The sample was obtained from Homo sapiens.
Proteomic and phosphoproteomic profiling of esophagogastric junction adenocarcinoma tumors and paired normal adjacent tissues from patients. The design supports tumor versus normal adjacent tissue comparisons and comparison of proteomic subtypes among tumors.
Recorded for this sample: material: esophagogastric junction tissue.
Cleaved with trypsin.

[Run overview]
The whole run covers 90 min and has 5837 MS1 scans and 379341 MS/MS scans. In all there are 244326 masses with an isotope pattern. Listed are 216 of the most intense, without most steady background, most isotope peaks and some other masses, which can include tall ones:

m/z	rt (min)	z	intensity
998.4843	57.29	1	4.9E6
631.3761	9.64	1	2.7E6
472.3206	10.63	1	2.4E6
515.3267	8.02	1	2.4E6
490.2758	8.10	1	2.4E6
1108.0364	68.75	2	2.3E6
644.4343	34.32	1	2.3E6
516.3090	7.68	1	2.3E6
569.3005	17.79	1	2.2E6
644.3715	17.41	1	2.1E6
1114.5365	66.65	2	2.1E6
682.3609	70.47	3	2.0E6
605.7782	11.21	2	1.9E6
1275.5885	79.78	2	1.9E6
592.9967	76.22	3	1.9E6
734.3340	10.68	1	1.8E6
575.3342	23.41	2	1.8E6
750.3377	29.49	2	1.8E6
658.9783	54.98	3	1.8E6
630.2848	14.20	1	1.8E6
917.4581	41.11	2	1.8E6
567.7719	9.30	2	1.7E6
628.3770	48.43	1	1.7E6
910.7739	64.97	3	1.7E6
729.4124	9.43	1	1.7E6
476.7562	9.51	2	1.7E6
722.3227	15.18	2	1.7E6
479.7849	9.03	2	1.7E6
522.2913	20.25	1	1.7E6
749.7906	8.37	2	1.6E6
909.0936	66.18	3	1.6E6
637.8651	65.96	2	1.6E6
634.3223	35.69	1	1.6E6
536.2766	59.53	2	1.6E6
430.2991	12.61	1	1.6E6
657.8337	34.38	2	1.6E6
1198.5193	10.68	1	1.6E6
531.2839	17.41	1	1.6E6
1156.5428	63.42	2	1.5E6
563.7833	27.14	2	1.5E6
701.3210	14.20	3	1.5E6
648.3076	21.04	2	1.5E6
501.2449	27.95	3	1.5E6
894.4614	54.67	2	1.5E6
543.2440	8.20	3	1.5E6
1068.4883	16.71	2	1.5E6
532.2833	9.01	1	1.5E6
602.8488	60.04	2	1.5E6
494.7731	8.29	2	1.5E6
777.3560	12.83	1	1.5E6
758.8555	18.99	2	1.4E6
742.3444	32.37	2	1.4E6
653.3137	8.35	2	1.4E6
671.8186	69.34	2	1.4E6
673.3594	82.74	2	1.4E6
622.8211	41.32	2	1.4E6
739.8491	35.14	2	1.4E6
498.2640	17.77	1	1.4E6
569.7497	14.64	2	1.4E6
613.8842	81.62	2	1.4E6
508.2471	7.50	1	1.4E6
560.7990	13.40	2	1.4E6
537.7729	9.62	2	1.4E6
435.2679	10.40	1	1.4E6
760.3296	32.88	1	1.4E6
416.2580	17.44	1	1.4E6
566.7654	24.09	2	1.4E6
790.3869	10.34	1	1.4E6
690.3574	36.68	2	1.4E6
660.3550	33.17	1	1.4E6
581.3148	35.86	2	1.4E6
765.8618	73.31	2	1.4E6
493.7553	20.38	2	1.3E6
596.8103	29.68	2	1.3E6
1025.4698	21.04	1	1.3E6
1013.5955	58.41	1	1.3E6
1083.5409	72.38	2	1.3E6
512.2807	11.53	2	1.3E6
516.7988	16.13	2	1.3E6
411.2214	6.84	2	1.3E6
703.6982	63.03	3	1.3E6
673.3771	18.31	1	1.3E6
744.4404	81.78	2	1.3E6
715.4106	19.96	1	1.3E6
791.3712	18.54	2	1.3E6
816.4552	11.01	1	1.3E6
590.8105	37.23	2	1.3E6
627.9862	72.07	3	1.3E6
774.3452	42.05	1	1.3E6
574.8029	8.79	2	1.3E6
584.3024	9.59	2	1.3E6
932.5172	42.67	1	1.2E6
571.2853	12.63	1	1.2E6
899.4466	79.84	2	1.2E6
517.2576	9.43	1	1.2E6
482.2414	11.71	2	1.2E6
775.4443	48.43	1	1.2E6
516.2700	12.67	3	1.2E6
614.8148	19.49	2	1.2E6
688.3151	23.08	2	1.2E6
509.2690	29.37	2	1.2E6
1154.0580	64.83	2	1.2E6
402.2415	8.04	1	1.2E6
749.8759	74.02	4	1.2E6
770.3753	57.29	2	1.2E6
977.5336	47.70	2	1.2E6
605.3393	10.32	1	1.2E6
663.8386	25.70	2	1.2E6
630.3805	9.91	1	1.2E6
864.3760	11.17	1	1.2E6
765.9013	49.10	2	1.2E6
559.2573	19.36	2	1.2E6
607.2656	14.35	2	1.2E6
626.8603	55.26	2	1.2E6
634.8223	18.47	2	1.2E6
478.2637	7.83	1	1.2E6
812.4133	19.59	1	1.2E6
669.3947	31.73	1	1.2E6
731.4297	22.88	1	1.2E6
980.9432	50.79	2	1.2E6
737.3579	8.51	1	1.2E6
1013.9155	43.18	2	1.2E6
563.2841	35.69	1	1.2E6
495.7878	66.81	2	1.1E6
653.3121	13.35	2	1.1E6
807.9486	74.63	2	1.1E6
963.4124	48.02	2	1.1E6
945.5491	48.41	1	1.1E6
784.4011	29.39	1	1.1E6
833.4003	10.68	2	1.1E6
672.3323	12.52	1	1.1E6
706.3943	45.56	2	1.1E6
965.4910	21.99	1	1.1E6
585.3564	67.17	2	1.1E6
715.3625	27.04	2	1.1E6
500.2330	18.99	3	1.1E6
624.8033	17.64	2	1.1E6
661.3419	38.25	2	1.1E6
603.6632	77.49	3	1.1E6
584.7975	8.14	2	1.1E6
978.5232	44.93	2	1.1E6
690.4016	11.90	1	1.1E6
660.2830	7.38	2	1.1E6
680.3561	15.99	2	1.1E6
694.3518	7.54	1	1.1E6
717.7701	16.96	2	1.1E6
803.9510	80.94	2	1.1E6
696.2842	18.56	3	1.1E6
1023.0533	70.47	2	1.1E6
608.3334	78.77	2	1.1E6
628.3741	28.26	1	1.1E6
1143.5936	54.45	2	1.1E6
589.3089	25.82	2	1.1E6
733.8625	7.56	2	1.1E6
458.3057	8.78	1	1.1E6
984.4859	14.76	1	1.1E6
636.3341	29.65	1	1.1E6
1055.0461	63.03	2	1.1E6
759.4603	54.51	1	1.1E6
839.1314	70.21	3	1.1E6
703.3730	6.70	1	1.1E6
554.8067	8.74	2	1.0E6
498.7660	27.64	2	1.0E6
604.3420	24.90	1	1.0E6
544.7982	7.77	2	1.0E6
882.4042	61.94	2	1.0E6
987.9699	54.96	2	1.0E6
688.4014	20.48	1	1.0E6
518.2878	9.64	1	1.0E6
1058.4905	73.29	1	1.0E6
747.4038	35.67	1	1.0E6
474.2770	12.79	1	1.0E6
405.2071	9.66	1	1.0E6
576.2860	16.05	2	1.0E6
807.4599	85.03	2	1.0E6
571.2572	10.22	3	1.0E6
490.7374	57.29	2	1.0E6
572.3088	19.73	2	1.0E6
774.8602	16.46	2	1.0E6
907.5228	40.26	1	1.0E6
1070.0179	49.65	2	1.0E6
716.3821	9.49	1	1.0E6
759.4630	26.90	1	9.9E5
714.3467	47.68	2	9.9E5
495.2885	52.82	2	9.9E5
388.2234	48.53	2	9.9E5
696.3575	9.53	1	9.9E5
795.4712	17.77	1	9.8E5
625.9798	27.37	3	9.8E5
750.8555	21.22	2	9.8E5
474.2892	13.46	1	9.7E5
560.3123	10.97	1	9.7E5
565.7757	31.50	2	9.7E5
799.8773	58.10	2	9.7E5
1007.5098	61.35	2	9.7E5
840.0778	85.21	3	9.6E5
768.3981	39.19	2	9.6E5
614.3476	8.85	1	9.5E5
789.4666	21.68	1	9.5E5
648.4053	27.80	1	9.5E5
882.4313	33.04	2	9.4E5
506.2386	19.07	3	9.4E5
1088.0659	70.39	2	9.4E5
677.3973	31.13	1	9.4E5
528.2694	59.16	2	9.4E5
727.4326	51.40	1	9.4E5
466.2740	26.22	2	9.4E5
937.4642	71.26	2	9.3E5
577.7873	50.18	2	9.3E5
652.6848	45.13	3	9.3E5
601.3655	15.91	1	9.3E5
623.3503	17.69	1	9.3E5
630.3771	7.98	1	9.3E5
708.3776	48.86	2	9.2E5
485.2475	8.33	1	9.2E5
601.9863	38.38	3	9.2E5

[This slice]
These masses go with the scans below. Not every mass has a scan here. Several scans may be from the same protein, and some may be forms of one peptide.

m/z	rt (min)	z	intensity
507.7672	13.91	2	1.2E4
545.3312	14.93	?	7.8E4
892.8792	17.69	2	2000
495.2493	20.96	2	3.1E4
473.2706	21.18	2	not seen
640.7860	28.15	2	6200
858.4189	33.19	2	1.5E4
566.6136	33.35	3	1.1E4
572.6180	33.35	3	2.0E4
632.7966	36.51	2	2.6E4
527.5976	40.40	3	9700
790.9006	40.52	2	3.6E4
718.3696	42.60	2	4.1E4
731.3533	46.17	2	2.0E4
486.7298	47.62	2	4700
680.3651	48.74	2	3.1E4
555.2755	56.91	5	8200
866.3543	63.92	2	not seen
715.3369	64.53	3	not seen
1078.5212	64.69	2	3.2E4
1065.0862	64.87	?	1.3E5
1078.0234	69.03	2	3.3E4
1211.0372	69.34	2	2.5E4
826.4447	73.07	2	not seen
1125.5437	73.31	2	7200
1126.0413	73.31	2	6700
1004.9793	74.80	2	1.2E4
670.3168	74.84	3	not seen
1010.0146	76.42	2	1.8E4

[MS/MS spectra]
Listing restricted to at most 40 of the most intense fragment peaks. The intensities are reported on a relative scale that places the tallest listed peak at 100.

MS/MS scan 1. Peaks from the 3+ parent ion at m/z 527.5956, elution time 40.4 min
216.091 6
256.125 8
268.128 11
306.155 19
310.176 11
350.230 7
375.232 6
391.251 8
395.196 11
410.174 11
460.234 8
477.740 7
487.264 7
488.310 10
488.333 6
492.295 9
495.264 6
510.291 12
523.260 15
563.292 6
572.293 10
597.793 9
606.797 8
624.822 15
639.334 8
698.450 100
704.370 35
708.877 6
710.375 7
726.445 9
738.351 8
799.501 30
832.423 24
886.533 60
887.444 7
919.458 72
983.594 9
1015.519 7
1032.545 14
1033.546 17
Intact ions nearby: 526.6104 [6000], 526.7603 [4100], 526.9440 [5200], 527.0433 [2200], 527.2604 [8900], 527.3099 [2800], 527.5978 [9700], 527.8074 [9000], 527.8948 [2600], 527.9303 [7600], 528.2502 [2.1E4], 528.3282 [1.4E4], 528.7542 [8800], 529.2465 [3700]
Proposed peptides:
1. FWSQISQGHLSYK: 99%
Marked peaks:
306.155  a2+
310.176  y2+
410.174  int SQGH
460.234  y8++
510.291  y4+
572.293  y10-NH3++
704.370  y6+
832.423  y7+
919.458  y8+
1015.519  y9-NH3+
1032.545  y9+
1033.546  y9+ iso1
Another precursor seems to contribute: APSTPLLTVR (2+, m/z 527.81): y3+ 375.232, y6+ 698.450, y7+ 799.501, y8+ 886.533

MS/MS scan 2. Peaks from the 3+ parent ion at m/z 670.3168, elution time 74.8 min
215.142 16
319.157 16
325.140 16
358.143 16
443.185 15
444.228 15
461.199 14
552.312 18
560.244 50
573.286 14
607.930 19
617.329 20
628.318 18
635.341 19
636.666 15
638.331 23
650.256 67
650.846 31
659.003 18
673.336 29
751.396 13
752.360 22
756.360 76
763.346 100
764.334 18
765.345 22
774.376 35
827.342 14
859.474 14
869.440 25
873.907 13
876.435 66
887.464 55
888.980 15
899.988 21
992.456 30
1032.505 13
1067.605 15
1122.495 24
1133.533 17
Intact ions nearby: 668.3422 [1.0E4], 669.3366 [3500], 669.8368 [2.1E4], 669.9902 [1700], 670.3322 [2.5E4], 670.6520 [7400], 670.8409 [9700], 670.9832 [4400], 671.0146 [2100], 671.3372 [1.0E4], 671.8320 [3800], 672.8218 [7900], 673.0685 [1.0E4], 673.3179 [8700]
Proposed peptides:
1. HYTTGLTLMDILDTDGDK: 90%
Marked peaks:
319.157  y3+
444.228  b8++
560.244  b5+
650.256  y6+
673.336  b6+
756.360  b7-H2O+
763.346  y7+
774.376  b7+
869.440  b8-H2O+
876.435  y8+
887.464  b8+
1122.495  y10+
1133.533  b10+

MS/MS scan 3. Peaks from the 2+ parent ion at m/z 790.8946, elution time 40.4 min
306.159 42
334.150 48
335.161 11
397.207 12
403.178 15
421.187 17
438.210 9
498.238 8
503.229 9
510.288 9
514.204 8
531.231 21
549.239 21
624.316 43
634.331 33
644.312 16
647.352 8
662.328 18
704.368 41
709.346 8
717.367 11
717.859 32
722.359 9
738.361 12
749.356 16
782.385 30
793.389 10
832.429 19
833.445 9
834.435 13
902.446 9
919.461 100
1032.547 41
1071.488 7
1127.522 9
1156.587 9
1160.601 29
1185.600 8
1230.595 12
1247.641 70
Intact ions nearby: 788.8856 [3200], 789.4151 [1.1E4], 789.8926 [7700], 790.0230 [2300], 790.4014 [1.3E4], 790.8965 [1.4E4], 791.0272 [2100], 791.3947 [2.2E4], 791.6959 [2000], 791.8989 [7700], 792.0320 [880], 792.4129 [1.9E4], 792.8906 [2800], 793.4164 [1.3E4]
Same neutral mass as scan 1, in a different charge state and at about the same time. Shared peaks include that scan's y4+, y6+, y7+, y8+ and y9+.
Proposed peptides:
1. FWSQISQGHLSYK: 99%
Marked peaks:
306.159  a2+
334.150  b2+
397.207  y3+
403.178  b3-H2O+
421.187  b3+
510.288  y4+
531.231  b4-H2O+
549.239  b4+
624.316  y11++
634.331  a5+
644.312  b5-H2O+
647.352  y5+
662.328  b5+
704.368  y6+
717.367  y12++
749.356  b6+
782.385  prec-NH3++
832.429  y7+
902.446  y8-NH3+
919.461  y8+
1032.547  y9+
1071.488  b9+
1160.601  y10+
1230.595  y11-NH3+
1247.641  y11+

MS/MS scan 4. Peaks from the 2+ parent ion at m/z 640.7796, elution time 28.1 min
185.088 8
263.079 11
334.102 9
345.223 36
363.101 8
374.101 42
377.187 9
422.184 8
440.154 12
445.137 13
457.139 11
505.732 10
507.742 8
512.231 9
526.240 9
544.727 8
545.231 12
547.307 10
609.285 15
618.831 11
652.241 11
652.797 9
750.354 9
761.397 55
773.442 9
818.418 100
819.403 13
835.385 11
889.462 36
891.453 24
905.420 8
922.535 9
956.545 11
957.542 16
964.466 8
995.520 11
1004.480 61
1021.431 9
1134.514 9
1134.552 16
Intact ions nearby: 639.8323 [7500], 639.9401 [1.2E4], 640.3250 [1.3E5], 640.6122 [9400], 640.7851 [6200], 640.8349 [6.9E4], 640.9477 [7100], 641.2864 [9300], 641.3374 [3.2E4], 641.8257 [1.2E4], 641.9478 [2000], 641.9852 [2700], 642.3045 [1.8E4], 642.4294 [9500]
Proposed peptides:
1. EM(ox)DAGGDMIAVR: 90%
Marked peaks:
345.223  y3+
374.101  b3-H2O+
445.137  b4-H2O+
761.397  y7+
818.418  y8+
889.462  y9+
1004.480  y10+

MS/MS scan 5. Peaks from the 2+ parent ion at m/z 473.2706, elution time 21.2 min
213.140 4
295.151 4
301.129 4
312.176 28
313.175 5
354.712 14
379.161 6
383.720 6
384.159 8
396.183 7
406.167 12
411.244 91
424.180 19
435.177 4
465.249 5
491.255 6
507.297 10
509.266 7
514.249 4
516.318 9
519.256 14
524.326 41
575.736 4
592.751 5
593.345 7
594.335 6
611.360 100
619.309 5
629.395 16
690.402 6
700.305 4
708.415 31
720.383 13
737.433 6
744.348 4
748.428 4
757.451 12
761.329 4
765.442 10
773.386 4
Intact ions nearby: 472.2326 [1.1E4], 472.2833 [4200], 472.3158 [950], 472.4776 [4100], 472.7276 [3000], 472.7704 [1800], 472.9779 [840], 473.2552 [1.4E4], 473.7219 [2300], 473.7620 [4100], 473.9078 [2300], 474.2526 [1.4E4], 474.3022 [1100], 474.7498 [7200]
Proposed peptides: not identified

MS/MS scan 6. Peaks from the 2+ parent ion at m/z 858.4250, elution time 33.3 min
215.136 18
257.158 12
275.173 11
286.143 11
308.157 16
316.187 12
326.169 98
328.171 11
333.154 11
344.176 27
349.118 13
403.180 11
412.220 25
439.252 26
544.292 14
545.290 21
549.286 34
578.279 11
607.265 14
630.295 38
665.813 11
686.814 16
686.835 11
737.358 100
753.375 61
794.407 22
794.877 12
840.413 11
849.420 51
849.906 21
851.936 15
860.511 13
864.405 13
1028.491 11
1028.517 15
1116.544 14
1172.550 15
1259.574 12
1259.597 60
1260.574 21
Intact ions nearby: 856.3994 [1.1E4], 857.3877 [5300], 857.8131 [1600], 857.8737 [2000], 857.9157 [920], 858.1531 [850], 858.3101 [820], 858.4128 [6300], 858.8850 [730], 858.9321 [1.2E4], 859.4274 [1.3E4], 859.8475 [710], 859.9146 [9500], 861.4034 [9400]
Proposed peptides:
1. EITISGSFQGFHHQK: 99%
Marked peaks:
215.136  a2+
257.158  y2-H2O+
275.173  y2+
316.187  a3+
326.169  b3-H2O+
333.154  int FQG
344.176  b3+
403.180  int HHQ
412.220  y3+
439.252  b4-H2O+
544.292  b5+
549.286  y4+
630.295  y11++
686.835  y12++
737.358  y13++
753.375  y6+
849.420  prec-H2O++
849.906  prec-NH3++
864.405  y7-NH3+
1028.491  y8+
1172.550  y10+
1259.597  y11+

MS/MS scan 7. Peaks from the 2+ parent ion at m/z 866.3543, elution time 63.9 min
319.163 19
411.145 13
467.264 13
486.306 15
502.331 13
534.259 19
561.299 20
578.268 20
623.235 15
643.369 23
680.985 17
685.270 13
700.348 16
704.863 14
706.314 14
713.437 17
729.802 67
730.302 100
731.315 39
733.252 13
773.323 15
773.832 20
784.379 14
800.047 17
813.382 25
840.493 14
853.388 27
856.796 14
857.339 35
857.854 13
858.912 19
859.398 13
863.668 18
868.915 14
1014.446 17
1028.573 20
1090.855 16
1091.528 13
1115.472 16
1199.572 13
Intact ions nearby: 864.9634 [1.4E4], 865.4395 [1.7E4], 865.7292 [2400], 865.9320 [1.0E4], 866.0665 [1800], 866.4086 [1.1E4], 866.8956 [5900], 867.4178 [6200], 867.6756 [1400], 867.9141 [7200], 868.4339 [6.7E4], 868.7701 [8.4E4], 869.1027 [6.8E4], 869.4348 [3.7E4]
Proposed peptides:
1. ADSPMDDFFQC(cam)VN(deam)GK: 95%
Marked peaks:
319.163  y3+
578.268  y5+
706.314  y6+
729.802  y12++
730.302  y12++ iso1
773.323  y13++
853.388  y7+
857.339  prec-H2O++
857.854  prec-NH3++
1115.472  y9+

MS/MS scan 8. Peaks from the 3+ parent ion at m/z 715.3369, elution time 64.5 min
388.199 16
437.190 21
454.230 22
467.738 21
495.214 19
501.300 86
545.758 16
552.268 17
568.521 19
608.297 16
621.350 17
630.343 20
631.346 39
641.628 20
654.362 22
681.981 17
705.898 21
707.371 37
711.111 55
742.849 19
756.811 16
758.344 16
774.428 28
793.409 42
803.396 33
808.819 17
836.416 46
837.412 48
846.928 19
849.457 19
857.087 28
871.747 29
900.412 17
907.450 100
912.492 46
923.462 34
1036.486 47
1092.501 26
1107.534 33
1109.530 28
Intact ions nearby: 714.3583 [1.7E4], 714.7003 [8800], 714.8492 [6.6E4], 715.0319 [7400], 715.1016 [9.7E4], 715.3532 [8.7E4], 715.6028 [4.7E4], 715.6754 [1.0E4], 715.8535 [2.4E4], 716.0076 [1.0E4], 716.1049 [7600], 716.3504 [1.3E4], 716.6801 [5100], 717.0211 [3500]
Proposed peptides: unassigned

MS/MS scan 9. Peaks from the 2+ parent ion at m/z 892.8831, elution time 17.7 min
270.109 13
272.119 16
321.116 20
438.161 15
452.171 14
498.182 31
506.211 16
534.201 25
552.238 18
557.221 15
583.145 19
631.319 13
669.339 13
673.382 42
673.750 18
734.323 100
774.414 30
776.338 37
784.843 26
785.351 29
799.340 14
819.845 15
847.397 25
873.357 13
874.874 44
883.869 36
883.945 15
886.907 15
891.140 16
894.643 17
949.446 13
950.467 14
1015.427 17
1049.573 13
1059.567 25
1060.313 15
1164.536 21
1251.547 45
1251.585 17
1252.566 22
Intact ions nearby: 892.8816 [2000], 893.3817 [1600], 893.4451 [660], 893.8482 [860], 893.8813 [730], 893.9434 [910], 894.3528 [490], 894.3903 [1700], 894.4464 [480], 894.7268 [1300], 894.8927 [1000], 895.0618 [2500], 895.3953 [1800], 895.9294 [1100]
Proposed peptides:
1. ESTESSN(deam)TTIEDEDVK: 50%
Marked peaks:
506.211  a5+
534.201  b5+
734.323  y6+
776.338  y14-NH3++
784.843  y14++
785.351  y14++ iso1
819.845  y15-NH3++
847.397  y7+
883.869  prec-H2O++
1164.536  y10+
1251.547  y11+

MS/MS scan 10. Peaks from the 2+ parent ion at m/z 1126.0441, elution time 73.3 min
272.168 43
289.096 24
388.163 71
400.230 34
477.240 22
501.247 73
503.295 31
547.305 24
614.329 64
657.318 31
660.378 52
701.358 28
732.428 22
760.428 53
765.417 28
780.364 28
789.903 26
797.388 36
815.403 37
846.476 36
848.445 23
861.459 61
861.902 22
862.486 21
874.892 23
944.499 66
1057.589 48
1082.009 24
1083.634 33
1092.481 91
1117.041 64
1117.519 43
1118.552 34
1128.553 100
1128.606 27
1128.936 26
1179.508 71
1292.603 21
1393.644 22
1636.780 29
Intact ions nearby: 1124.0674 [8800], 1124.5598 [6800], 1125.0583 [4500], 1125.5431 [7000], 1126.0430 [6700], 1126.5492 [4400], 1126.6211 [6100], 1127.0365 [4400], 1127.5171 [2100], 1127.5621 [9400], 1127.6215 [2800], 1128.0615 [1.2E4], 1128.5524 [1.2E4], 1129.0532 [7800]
Proposed peptides:
1. C(cam)QVLLSNPTSGC(cam)SWLFQPR selected as M+1: 99%
Marked peaks:
272.168  y2+
289.096  b2+
388.163  b3+
400.230  y3+
501.247  b4+
547.305  y4+
614.329  b5+
660.378  y5+
701.358  b6+
797.388  b7-H2O+
815.403  b7+
846.476  y6+
1117.041  prec-NH3++
1636.780  y14+

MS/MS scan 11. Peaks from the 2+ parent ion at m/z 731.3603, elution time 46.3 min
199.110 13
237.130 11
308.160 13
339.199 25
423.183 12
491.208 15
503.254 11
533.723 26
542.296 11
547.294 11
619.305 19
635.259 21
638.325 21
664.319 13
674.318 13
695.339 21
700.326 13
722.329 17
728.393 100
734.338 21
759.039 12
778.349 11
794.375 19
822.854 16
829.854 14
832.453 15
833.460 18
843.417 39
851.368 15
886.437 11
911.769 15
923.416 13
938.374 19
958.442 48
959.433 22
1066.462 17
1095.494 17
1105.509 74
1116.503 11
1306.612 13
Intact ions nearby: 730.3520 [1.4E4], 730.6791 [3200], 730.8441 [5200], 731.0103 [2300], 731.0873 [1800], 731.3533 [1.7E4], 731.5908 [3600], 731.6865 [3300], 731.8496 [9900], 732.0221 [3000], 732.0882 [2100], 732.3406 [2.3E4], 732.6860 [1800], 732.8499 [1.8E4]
Proposed peptides:
1. VGSLFDDPENLQK: 90%
Marked peaks:
339.199  b4-H2O+
491.208  int LFDD
619.305  b6+
728.393  y6+
734.338  b7+
843.417  y7+
958.442  y8+
1105.509  y9+

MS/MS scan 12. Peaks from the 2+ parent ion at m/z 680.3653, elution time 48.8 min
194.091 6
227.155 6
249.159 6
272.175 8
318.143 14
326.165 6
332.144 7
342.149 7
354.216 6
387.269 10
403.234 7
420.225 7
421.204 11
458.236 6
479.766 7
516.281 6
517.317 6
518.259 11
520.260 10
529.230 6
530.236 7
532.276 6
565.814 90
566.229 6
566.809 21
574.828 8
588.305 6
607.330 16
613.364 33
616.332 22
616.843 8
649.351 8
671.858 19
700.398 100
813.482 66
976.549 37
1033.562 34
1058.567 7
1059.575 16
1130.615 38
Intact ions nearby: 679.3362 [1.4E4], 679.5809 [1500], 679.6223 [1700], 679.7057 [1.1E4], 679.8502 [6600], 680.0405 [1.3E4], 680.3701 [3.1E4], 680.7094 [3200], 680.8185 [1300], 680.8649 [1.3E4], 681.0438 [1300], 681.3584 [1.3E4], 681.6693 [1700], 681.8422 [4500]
Proposed peptides:
1. AGTPGYLSPEVLR: 99%
Marked peaks:
318.143  int PGY
387.269  y3+
421.204  int GYLS
479.766  y8-H2O++
518.259  int PGYLS
529.230  b6-H2O+
565.814  y10++
607.330  y11-H2O++
613.364  y5+
616.332  y11++
671.858  prec-NH3++
700.398  y6+
813.482  y7+
976.549  y8+
1033.562  y9+
1130.615  y10+

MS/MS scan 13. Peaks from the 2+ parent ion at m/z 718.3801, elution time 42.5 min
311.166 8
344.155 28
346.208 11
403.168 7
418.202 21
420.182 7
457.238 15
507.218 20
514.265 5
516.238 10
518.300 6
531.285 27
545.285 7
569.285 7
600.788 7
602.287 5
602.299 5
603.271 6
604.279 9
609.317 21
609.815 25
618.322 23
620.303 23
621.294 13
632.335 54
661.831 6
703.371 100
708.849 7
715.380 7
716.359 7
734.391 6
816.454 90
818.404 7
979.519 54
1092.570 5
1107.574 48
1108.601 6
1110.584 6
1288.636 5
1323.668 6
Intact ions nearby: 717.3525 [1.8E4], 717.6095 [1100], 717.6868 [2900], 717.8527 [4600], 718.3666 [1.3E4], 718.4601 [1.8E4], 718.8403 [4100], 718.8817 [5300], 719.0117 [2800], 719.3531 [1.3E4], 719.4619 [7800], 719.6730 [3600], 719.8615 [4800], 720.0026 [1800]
Proposed peptides:
1. ISQQYLATLENR: 99%
Marked peaks:
311.166  b3-H2O+
344.155  int SQQ
418.202  y3+
457.238  b4+
507.218  int SQQY
514.265  y4-NH3+
531.285  y4+
545.285  y9-H2O++
602.299  b5-H2O+
603.271  b5-NH3+
609.317  y10-H2O++
609.815  y10-NH3++
618.322  y10++
620.303  b5+
632.335  y5+
661.831  y11++
703.371  y6+
715.380  b6-H2O+
716.359  b6-NH3+
816.454  y7+
979.519  y8+
1107.574  y9+

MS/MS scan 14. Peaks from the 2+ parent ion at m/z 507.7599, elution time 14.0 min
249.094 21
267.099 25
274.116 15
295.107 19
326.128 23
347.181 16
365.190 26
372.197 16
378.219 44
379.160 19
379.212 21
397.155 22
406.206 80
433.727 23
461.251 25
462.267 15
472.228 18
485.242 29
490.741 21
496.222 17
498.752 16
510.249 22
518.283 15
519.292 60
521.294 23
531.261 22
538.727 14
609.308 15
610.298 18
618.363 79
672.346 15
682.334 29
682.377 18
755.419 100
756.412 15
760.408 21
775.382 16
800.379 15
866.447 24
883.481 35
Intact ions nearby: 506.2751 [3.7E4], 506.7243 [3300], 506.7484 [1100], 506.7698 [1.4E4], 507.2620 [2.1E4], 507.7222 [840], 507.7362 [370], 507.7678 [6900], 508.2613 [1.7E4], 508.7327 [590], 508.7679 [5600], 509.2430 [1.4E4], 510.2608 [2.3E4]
Proposed peptides:
1. MQHVIC(cam)VK: 99%
Marked peaks:
365.190  int QHV
378.219  y6++
379.160  b3-H2O+
397.155  b3+
406.206  y3+
433.727  y7-NH3++
496.222  b4+
498.752  prec-H2O++
510.249  int HVIC(cam)
519.292  y4+
609.308  b5+
618.363  y5+
755.419  y6+
866.447  y7-NH3+
883.481  y7+

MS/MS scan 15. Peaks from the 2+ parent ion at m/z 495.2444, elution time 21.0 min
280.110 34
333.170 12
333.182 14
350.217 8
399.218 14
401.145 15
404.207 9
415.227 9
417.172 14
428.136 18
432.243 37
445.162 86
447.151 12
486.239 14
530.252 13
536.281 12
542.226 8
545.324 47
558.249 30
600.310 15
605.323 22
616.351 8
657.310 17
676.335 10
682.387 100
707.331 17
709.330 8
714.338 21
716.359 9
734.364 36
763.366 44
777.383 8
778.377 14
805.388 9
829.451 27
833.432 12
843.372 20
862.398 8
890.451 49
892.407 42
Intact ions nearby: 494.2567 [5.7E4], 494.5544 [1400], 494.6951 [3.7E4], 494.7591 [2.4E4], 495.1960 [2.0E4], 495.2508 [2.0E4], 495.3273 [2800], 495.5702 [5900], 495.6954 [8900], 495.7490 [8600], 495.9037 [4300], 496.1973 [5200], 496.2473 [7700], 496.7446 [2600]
Proposed peptides:
1. C(cam)FHLVGEK: 99%
Marked peaks:
280.110  a2+
333.182  y3+
350.217  int HLV
399.218  int LVGE
415.227  y7++
417.172  a3+
432.243  y4+
445.162  b3+
486.239  prec-H2O++
530.252  a4+
545.324  y5+
558.249  b4+
657.310  b5+
682.387  y6+
714.338  b6+
829.451  y7+
843.372  b7+

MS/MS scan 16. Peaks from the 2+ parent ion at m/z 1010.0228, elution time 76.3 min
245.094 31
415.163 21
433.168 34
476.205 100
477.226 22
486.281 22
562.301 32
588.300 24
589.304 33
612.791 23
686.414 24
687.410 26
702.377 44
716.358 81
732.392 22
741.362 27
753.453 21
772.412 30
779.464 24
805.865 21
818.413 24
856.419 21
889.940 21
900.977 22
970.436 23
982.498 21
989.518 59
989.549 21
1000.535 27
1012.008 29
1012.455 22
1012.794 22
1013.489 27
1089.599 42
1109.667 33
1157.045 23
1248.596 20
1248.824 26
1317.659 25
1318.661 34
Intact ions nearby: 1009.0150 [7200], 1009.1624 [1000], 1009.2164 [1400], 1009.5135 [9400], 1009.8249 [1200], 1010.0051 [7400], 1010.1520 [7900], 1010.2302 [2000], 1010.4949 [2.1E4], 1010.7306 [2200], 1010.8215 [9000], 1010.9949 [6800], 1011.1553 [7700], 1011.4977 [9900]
Proposed peptides:
1. AEFQILDNVDSTGELIVR: 90%
Marked peaks:
476.205  b4+
686.414  y6+
702.377  b6+
772.412  y14++
900.977  y16-H2O++
989.518  y9+
1013.489  b9-NH3+
1317.659  y12+
1318.661  y12+ iso1

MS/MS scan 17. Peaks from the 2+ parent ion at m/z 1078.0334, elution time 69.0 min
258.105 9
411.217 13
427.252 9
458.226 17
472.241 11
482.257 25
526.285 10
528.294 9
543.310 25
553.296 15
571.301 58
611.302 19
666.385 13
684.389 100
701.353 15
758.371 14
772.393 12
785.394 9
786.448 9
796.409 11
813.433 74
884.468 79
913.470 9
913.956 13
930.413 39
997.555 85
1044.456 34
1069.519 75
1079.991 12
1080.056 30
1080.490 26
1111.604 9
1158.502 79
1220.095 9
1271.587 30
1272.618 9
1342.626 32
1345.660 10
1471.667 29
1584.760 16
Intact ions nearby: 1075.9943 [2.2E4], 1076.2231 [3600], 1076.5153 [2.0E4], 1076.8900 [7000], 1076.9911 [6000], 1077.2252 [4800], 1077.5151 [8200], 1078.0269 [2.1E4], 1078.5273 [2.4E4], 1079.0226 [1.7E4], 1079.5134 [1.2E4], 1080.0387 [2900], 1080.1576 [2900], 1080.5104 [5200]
Proposed peptides:
1. VTEQLIEAINNGDFEAYTK: 99%
Marked peaks:
258.105  int EQ
411.217  y3+
427.252  int LIEA
458.226  b4+
472.241  int TEQL
482.257  y4+
543.310  a5+
553.296  b5-H2O+
571.301  b5+
611.302  y5+
666.385  b6-H2O+
684.389  b6+
758.371  y6+
796.409  b7-NH3+
813.433  b7+
884.468  b8+
913.470  y16++
930.413  y8+
997.555  b9+
1044.456  y9+
1069.519  prec-NH3++
1111.604  b10+
1158.502  y10+
1271.587  y11+
1342.626  y12+
1471.667  y13+
1584.760  y14+

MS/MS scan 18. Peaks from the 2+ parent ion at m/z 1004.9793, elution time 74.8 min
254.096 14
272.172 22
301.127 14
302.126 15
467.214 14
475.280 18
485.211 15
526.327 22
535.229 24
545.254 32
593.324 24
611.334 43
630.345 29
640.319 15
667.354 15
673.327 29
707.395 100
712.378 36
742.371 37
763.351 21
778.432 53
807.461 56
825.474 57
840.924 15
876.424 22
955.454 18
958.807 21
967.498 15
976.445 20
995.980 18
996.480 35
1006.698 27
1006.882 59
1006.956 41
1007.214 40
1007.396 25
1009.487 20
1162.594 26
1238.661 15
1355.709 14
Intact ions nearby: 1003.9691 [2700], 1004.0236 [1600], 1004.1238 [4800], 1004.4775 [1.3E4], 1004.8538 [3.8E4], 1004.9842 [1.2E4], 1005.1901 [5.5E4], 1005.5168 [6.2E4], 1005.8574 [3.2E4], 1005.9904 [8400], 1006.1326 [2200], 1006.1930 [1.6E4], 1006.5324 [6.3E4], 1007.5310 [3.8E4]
Same neutral mass as scan 2, at another charge and at about the same time. The peaks in common include scan 2's b6+, y7+ and y8+.
Proposed peptides:
1. HYTTGLTLMDILDTDGDK: 90%
Marked peaks:
301.127  b2+
485.211  b4-H2O+
535.229  y5+
673.327  b6+
763.351  y7+
876.424  y8+
995.980  prec-H2O++
996.480  prec-NH3++

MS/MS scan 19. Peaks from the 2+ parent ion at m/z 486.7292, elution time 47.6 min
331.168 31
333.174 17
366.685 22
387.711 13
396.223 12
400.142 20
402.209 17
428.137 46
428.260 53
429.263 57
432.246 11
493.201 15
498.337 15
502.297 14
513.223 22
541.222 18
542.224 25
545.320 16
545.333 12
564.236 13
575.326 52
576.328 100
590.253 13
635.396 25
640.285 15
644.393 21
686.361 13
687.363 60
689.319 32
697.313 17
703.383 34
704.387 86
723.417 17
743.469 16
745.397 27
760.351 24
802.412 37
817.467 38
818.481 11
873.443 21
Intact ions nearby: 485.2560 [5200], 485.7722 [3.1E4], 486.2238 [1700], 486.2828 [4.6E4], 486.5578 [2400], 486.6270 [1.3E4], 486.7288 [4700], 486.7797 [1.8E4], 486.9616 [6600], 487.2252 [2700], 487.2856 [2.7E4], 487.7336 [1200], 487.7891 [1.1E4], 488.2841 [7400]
Proposed peptides:
1. C(pyrocam)FHLVGEK: 40%
Marked peaks:
333.174  y3+
400.142  a3+
428.137  b3+
432.246  y4+
513.223  a4+
541.222  b4+
545.333  y5+
640.285  b5+
697.313  b6+

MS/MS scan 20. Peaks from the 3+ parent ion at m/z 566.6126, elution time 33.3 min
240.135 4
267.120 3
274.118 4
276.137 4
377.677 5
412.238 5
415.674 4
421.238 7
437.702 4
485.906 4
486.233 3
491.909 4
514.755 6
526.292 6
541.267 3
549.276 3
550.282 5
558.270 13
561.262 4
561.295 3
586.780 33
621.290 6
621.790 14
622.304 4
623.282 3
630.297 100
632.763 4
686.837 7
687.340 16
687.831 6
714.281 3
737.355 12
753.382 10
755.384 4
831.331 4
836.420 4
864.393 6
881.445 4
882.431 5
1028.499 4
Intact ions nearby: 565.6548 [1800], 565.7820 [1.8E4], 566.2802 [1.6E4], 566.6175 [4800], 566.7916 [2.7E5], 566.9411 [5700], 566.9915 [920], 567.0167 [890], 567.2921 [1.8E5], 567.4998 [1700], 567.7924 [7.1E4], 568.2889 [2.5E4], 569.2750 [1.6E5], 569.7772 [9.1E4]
Compared with scan 6, this peptide measures about 18.02 Da lighter. Shared peaks include scan 6's y6+, y8+, y11++, y12++ and y13++.
Proposed peptides:
1. (pyro)-EITISGSFQGFHHQK: 70%
Marked peaks:
421.238  b4-H2O+
491.909  y13+++
514.755  y8++
526.292  b5+
558.270  y9++
586.780  y10++
621.290  y11-H2O++
621.790  y11-NH3++
630.297  y11++
686.837  y12++
737.355  y13++
753.382  y6+
881.445  y7+
1028.499  y8+

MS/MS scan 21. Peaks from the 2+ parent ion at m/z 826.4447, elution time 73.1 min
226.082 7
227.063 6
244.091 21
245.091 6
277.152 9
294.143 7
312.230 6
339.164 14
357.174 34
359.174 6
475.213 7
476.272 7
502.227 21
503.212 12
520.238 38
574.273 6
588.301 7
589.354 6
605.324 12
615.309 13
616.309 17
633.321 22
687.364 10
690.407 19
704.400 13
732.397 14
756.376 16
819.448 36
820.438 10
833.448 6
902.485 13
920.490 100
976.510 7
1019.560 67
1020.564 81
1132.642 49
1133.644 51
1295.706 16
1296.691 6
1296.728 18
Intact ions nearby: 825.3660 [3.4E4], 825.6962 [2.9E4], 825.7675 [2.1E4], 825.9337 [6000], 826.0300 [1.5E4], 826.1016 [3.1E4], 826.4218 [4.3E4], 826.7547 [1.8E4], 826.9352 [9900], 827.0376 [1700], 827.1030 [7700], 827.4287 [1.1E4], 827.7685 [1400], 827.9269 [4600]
Proposed peptides:
1. ENLYLVTETLETVK: 99%
Marked peaks:
226.082  b2-H2O+
227.063  b2-NH3+
244.091  b2+
277.152  int LY
339.164  b3-H2O+
357.174  b3+
476.272  y4+
502.227  b4-H2O+
503.212  b4-NH3+
520.238  b4+
589.354  y5+
605.324  a5+
615.309  b5-H2O+
616.309  b5-NH3+
633.321  b5+
690.407  y6+
704.400  a6+
732.397  b6+
819.448  y7+
833.448  b7+
902.485  y8-H2O+
920.490  y8+
1019.560  y9+
1020.564  y9+ iso1
1132.642  y10+
1133.644  y10+ iso1
1295.706  y11+

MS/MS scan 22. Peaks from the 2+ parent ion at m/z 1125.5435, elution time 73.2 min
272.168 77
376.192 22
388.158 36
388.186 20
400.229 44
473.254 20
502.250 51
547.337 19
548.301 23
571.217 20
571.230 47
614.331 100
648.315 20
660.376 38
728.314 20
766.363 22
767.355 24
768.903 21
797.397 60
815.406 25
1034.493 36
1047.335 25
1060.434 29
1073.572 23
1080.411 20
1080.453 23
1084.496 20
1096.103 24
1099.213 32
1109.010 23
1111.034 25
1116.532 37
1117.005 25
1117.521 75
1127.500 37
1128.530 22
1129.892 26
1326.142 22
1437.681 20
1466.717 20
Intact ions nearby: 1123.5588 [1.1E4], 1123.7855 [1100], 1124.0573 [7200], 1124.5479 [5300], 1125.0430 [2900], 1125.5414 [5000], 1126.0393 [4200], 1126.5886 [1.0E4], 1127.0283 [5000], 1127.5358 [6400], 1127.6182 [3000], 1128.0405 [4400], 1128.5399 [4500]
Proposed peptides:
1. C(cam)QVLLSNPTSGC(cam)SWLFQPR: 90%
Marked peaks:
272.168  y2+
388.158  b3+
400.229  y3+
614.331  b5+
660.376  y5+
766.363  y13-H2O++
797.397  b7-H2O+
815.406  b7+
1116.532  prec-H2O++
1117.005  prec-NH3++

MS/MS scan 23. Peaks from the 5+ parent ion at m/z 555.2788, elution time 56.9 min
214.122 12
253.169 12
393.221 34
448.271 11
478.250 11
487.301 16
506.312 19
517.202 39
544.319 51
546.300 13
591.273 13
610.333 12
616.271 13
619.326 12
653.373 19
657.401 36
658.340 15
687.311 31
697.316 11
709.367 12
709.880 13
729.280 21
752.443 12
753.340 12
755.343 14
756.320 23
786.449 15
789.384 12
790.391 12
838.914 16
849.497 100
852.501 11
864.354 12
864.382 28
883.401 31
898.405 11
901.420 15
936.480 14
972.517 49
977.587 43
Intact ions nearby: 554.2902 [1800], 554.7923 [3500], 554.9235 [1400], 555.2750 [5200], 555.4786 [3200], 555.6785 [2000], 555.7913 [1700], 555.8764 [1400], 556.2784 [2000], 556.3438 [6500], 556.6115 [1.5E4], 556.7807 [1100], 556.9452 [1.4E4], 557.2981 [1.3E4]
Proposed peptides:
1. VVTYDHIGPNVC(cam)MGDHKPVFLAFR: 90%
Marked peaks:
393.221  y3+
506.312  y4+
517.202  int TYDH
653.373  y5+
697.316  b6-H2O+
709.367  y12++
752.443  y6+
789.384  y13++
838.914  y14++
849.497  y7+
898.405  b16++
977.587  y8+

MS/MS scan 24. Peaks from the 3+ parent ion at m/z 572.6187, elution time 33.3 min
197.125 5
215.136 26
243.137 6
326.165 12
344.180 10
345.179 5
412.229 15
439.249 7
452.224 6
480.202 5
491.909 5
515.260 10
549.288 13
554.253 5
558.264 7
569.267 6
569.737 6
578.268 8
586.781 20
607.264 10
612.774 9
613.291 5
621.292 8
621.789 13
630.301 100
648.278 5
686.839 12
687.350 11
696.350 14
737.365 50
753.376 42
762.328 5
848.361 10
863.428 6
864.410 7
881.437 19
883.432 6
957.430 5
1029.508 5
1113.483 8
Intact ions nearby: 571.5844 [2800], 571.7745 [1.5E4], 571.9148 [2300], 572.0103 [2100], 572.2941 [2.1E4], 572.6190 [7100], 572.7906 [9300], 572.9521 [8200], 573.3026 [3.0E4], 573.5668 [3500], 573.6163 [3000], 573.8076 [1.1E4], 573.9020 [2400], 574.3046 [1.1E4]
The same neutral mass as scan 6, in a different charge state and at about the same time. Shared peaks include that scan's b3+, y3+, y4+, y6+, y11++, y12++ and y13++.
Proposed peptides:
1. EITISGSFQGFHHQK: 99%
Marked peaks:
215.136  a2+
243.137  b2+
326.165  b3-H2O+
344.180  b3+
412.229  y3+
439.249  b4-H2O+
491.909  y13+++
549.288  y4+
558.264  y9++
578.268  y10-NH3++
586.781  y10++
621.292  y11-H2O++
621.789  y11-NH3++
630.301  y11++
686.839  y12++
696.350  y5+
737.365  y13++
753.376  y6+
864.410  y7-NH3+
881.437  y7+

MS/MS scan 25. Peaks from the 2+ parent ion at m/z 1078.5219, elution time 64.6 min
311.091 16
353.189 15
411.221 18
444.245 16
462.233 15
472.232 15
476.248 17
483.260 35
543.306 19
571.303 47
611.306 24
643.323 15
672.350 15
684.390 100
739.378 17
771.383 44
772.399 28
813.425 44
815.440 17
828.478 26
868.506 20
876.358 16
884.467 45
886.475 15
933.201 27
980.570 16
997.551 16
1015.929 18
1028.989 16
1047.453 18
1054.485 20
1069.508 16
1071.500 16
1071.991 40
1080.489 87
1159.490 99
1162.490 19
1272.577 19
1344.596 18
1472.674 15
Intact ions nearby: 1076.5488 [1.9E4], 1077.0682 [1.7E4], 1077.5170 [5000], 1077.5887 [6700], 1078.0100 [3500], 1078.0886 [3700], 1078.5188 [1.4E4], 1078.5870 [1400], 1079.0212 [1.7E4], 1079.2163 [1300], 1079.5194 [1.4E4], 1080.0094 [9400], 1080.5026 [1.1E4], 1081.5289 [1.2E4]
Against scan 17, this peptide measures about 0.98 Da heavier. Shared peaks include scan 17's b5+, b6+, b7+, b8+, b9+, y3+ and y5+. Moved by the same mass: that scan's y10+ to 1159.490, y11+ to 1272.577, y13+ to 1472.674.
Proposed peptides:
1. VTEQLIEAINN(deam)GDFEAYTK: 65%
2. VTEQLIEAIN(deam)NGDFEAYTK: 15%
Marked peaks (first sequence):
411.221  y3+
571.303  b5+
611.306  y5+
684.390  b6+
813.425  b7+
884.467  b8+
997.551  b9+
1028.989  y18++
1069.508  prec-H2O++
1159.490  y10+
1272.577  y11+
1472.674  y13+

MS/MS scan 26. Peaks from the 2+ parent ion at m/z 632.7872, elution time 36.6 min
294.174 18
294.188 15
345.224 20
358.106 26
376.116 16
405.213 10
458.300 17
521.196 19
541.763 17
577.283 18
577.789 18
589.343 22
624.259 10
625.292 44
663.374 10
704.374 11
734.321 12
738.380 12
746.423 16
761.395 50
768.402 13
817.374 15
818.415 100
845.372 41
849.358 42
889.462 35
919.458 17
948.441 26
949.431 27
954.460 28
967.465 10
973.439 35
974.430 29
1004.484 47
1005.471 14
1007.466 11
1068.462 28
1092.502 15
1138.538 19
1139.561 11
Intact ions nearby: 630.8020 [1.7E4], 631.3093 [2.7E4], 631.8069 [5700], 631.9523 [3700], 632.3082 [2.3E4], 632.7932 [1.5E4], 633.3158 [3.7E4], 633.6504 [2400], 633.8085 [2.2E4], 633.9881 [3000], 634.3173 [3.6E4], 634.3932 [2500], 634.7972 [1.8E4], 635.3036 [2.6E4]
Against scan 4, this peptide measures about 15.98 Da lighter. Recurring here: scan 4's y3+, y7+, y8+, y9+ and y10+.
Proposed peptides:
1. EMDAGGDMIAVR: 99%
Marked peaks:
345.224  y3+
358.106  b3-H2O+
376.116  b3+
589.343  y5+
704.374  y6+
761.395  y7+
818.415  y8+
889.462  y9+
1004.484  y10+

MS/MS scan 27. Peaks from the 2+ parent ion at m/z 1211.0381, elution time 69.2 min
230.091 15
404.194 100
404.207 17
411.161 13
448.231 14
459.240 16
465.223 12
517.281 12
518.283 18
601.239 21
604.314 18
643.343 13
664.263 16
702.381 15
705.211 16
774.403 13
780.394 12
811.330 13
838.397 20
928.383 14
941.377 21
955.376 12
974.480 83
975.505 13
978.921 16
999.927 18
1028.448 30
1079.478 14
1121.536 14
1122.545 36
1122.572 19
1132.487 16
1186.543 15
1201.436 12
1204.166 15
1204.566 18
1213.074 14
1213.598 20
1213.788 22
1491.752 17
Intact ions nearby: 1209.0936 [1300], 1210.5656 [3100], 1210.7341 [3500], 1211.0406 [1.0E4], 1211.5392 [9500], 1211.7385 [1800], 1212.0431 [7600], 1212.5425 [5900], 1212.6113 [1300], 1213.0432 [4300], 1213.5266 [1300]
Proposed peptides:
1. TYTVGC(cam)EEC(cam)TVFPC(cam)LSIPC(cam)K: 90%
Marked peaks:
404.194  y3+
517.281  y4+
604.314  y5+
811.330  b7+
974.480  y8+
978.921  y16++
1028.448  y17++
1121.536  y9+
1201.436  b10+

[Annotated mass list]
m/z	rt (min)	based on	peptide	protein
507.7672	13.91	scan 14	MQHVIC(cam)VK	DCAF13
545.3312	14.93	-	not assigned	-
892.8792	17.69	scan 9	ESTESSN(deam)TTIEDEDVK (uncertain)	CAMK2D, if the peptide is right
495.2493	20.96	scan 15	C(cam)FHLVGEK	GSDMB
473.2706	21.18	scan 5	not assigned	-
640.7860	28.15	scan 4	EM(ox)DAGGDMIAVR	GSDMB
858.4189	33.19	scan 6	EITISGSFQGFHHQK	GSDMB
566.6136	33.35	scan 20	(pyro)-EITISGSFQGFHHQK (uncertain)	GSDMB, if the peptide is right
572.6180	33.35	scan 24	EITISGSFQGFHHQK	GSDMB
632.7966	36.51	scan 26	EMDAGGDMIAVR	GSDMB
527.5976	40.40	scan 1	FWSQISQGHLSYK	GSDMB
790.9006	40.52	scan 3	FWSQISQGHLSYK	GSDMB
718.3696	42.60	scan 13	ISQQYLATLENR	GSDMB
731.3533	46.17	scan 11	VGSLFDDPENLQK	INPP5A
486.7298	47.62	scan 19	C(pyrocam)FHLVGEK (only a guess)	GSDMB, if the peptide is right
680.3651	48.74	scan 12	AGTPGYLSPEVLR	CAMK2D (or a close relative)
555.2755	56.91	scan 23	VVTYDHIGPNVC(cam)MGDHKPVFLAFR	INPP5A
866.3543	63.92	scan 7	ADSPMDDFFQC(cam)VN(deam)GK	CFI
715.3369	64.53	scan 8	not assigned	-
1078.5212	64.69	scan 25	VTEQLIEAINN(deam)GDFEAYTK (uncertain)	CAMK2D, if the peptide is right
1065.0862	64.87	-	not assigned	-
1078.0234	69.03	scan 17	VTEQLIEAINNGDFEAYTK	CAMK2D
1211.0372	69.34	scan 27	TYTVGC(cam)EEC(cam)TVFPC(cam)LSIPC(cam)K	TIMP1
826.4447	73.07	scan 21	ENLYLVTETLETVK	GSDMB
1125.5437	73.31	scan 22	C(cam)QVLLSNPTSGC(cam)SWLFQPR	CD8A
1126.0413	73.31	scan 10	C(cam)QVLLSNPTSGC(cam)SWLFQPR selected as M+1	CD8A
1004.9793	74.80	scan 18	HYTTGLTLMDILDTDGDK	GSDMB
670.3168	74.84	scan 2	HYTTGLTLMDILDTDGDK	GSDMB
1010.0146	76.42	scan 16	AEFQILDNVDSTGELIVR	GSDMB

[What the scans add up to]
- Scans 1, 2, 3, 4, 6, 13, 15, 16, 18, 21, 24 and 26: 8 peptides of Gasdermin-B (GSDMB, Q8TAX9). These scans cover residues 15-26, 36-43, 51-68, 82-99, 103-117, 125-136, 153-166 and 178-190 of its 416 residues. Scans 19 and 20 may belong here too.
- Scans 11 and 23: 2 peptides of Inositol polyphosphate-5-phosphatase A (INPP5A, Q14642). These scans cover residues 19-31 and 370-393 of its 412 residues.
- Scans 12 and 17: 2 peptides of Calcium/calmodulin-dependent protein kinase type II subunit delta (CAMK2D, Q13557). These scans cover residues 175-187 and 353-371 of its 499 residues. 1 of the peptides could also come from a close relative. Scans 9 and 25 may belong here too.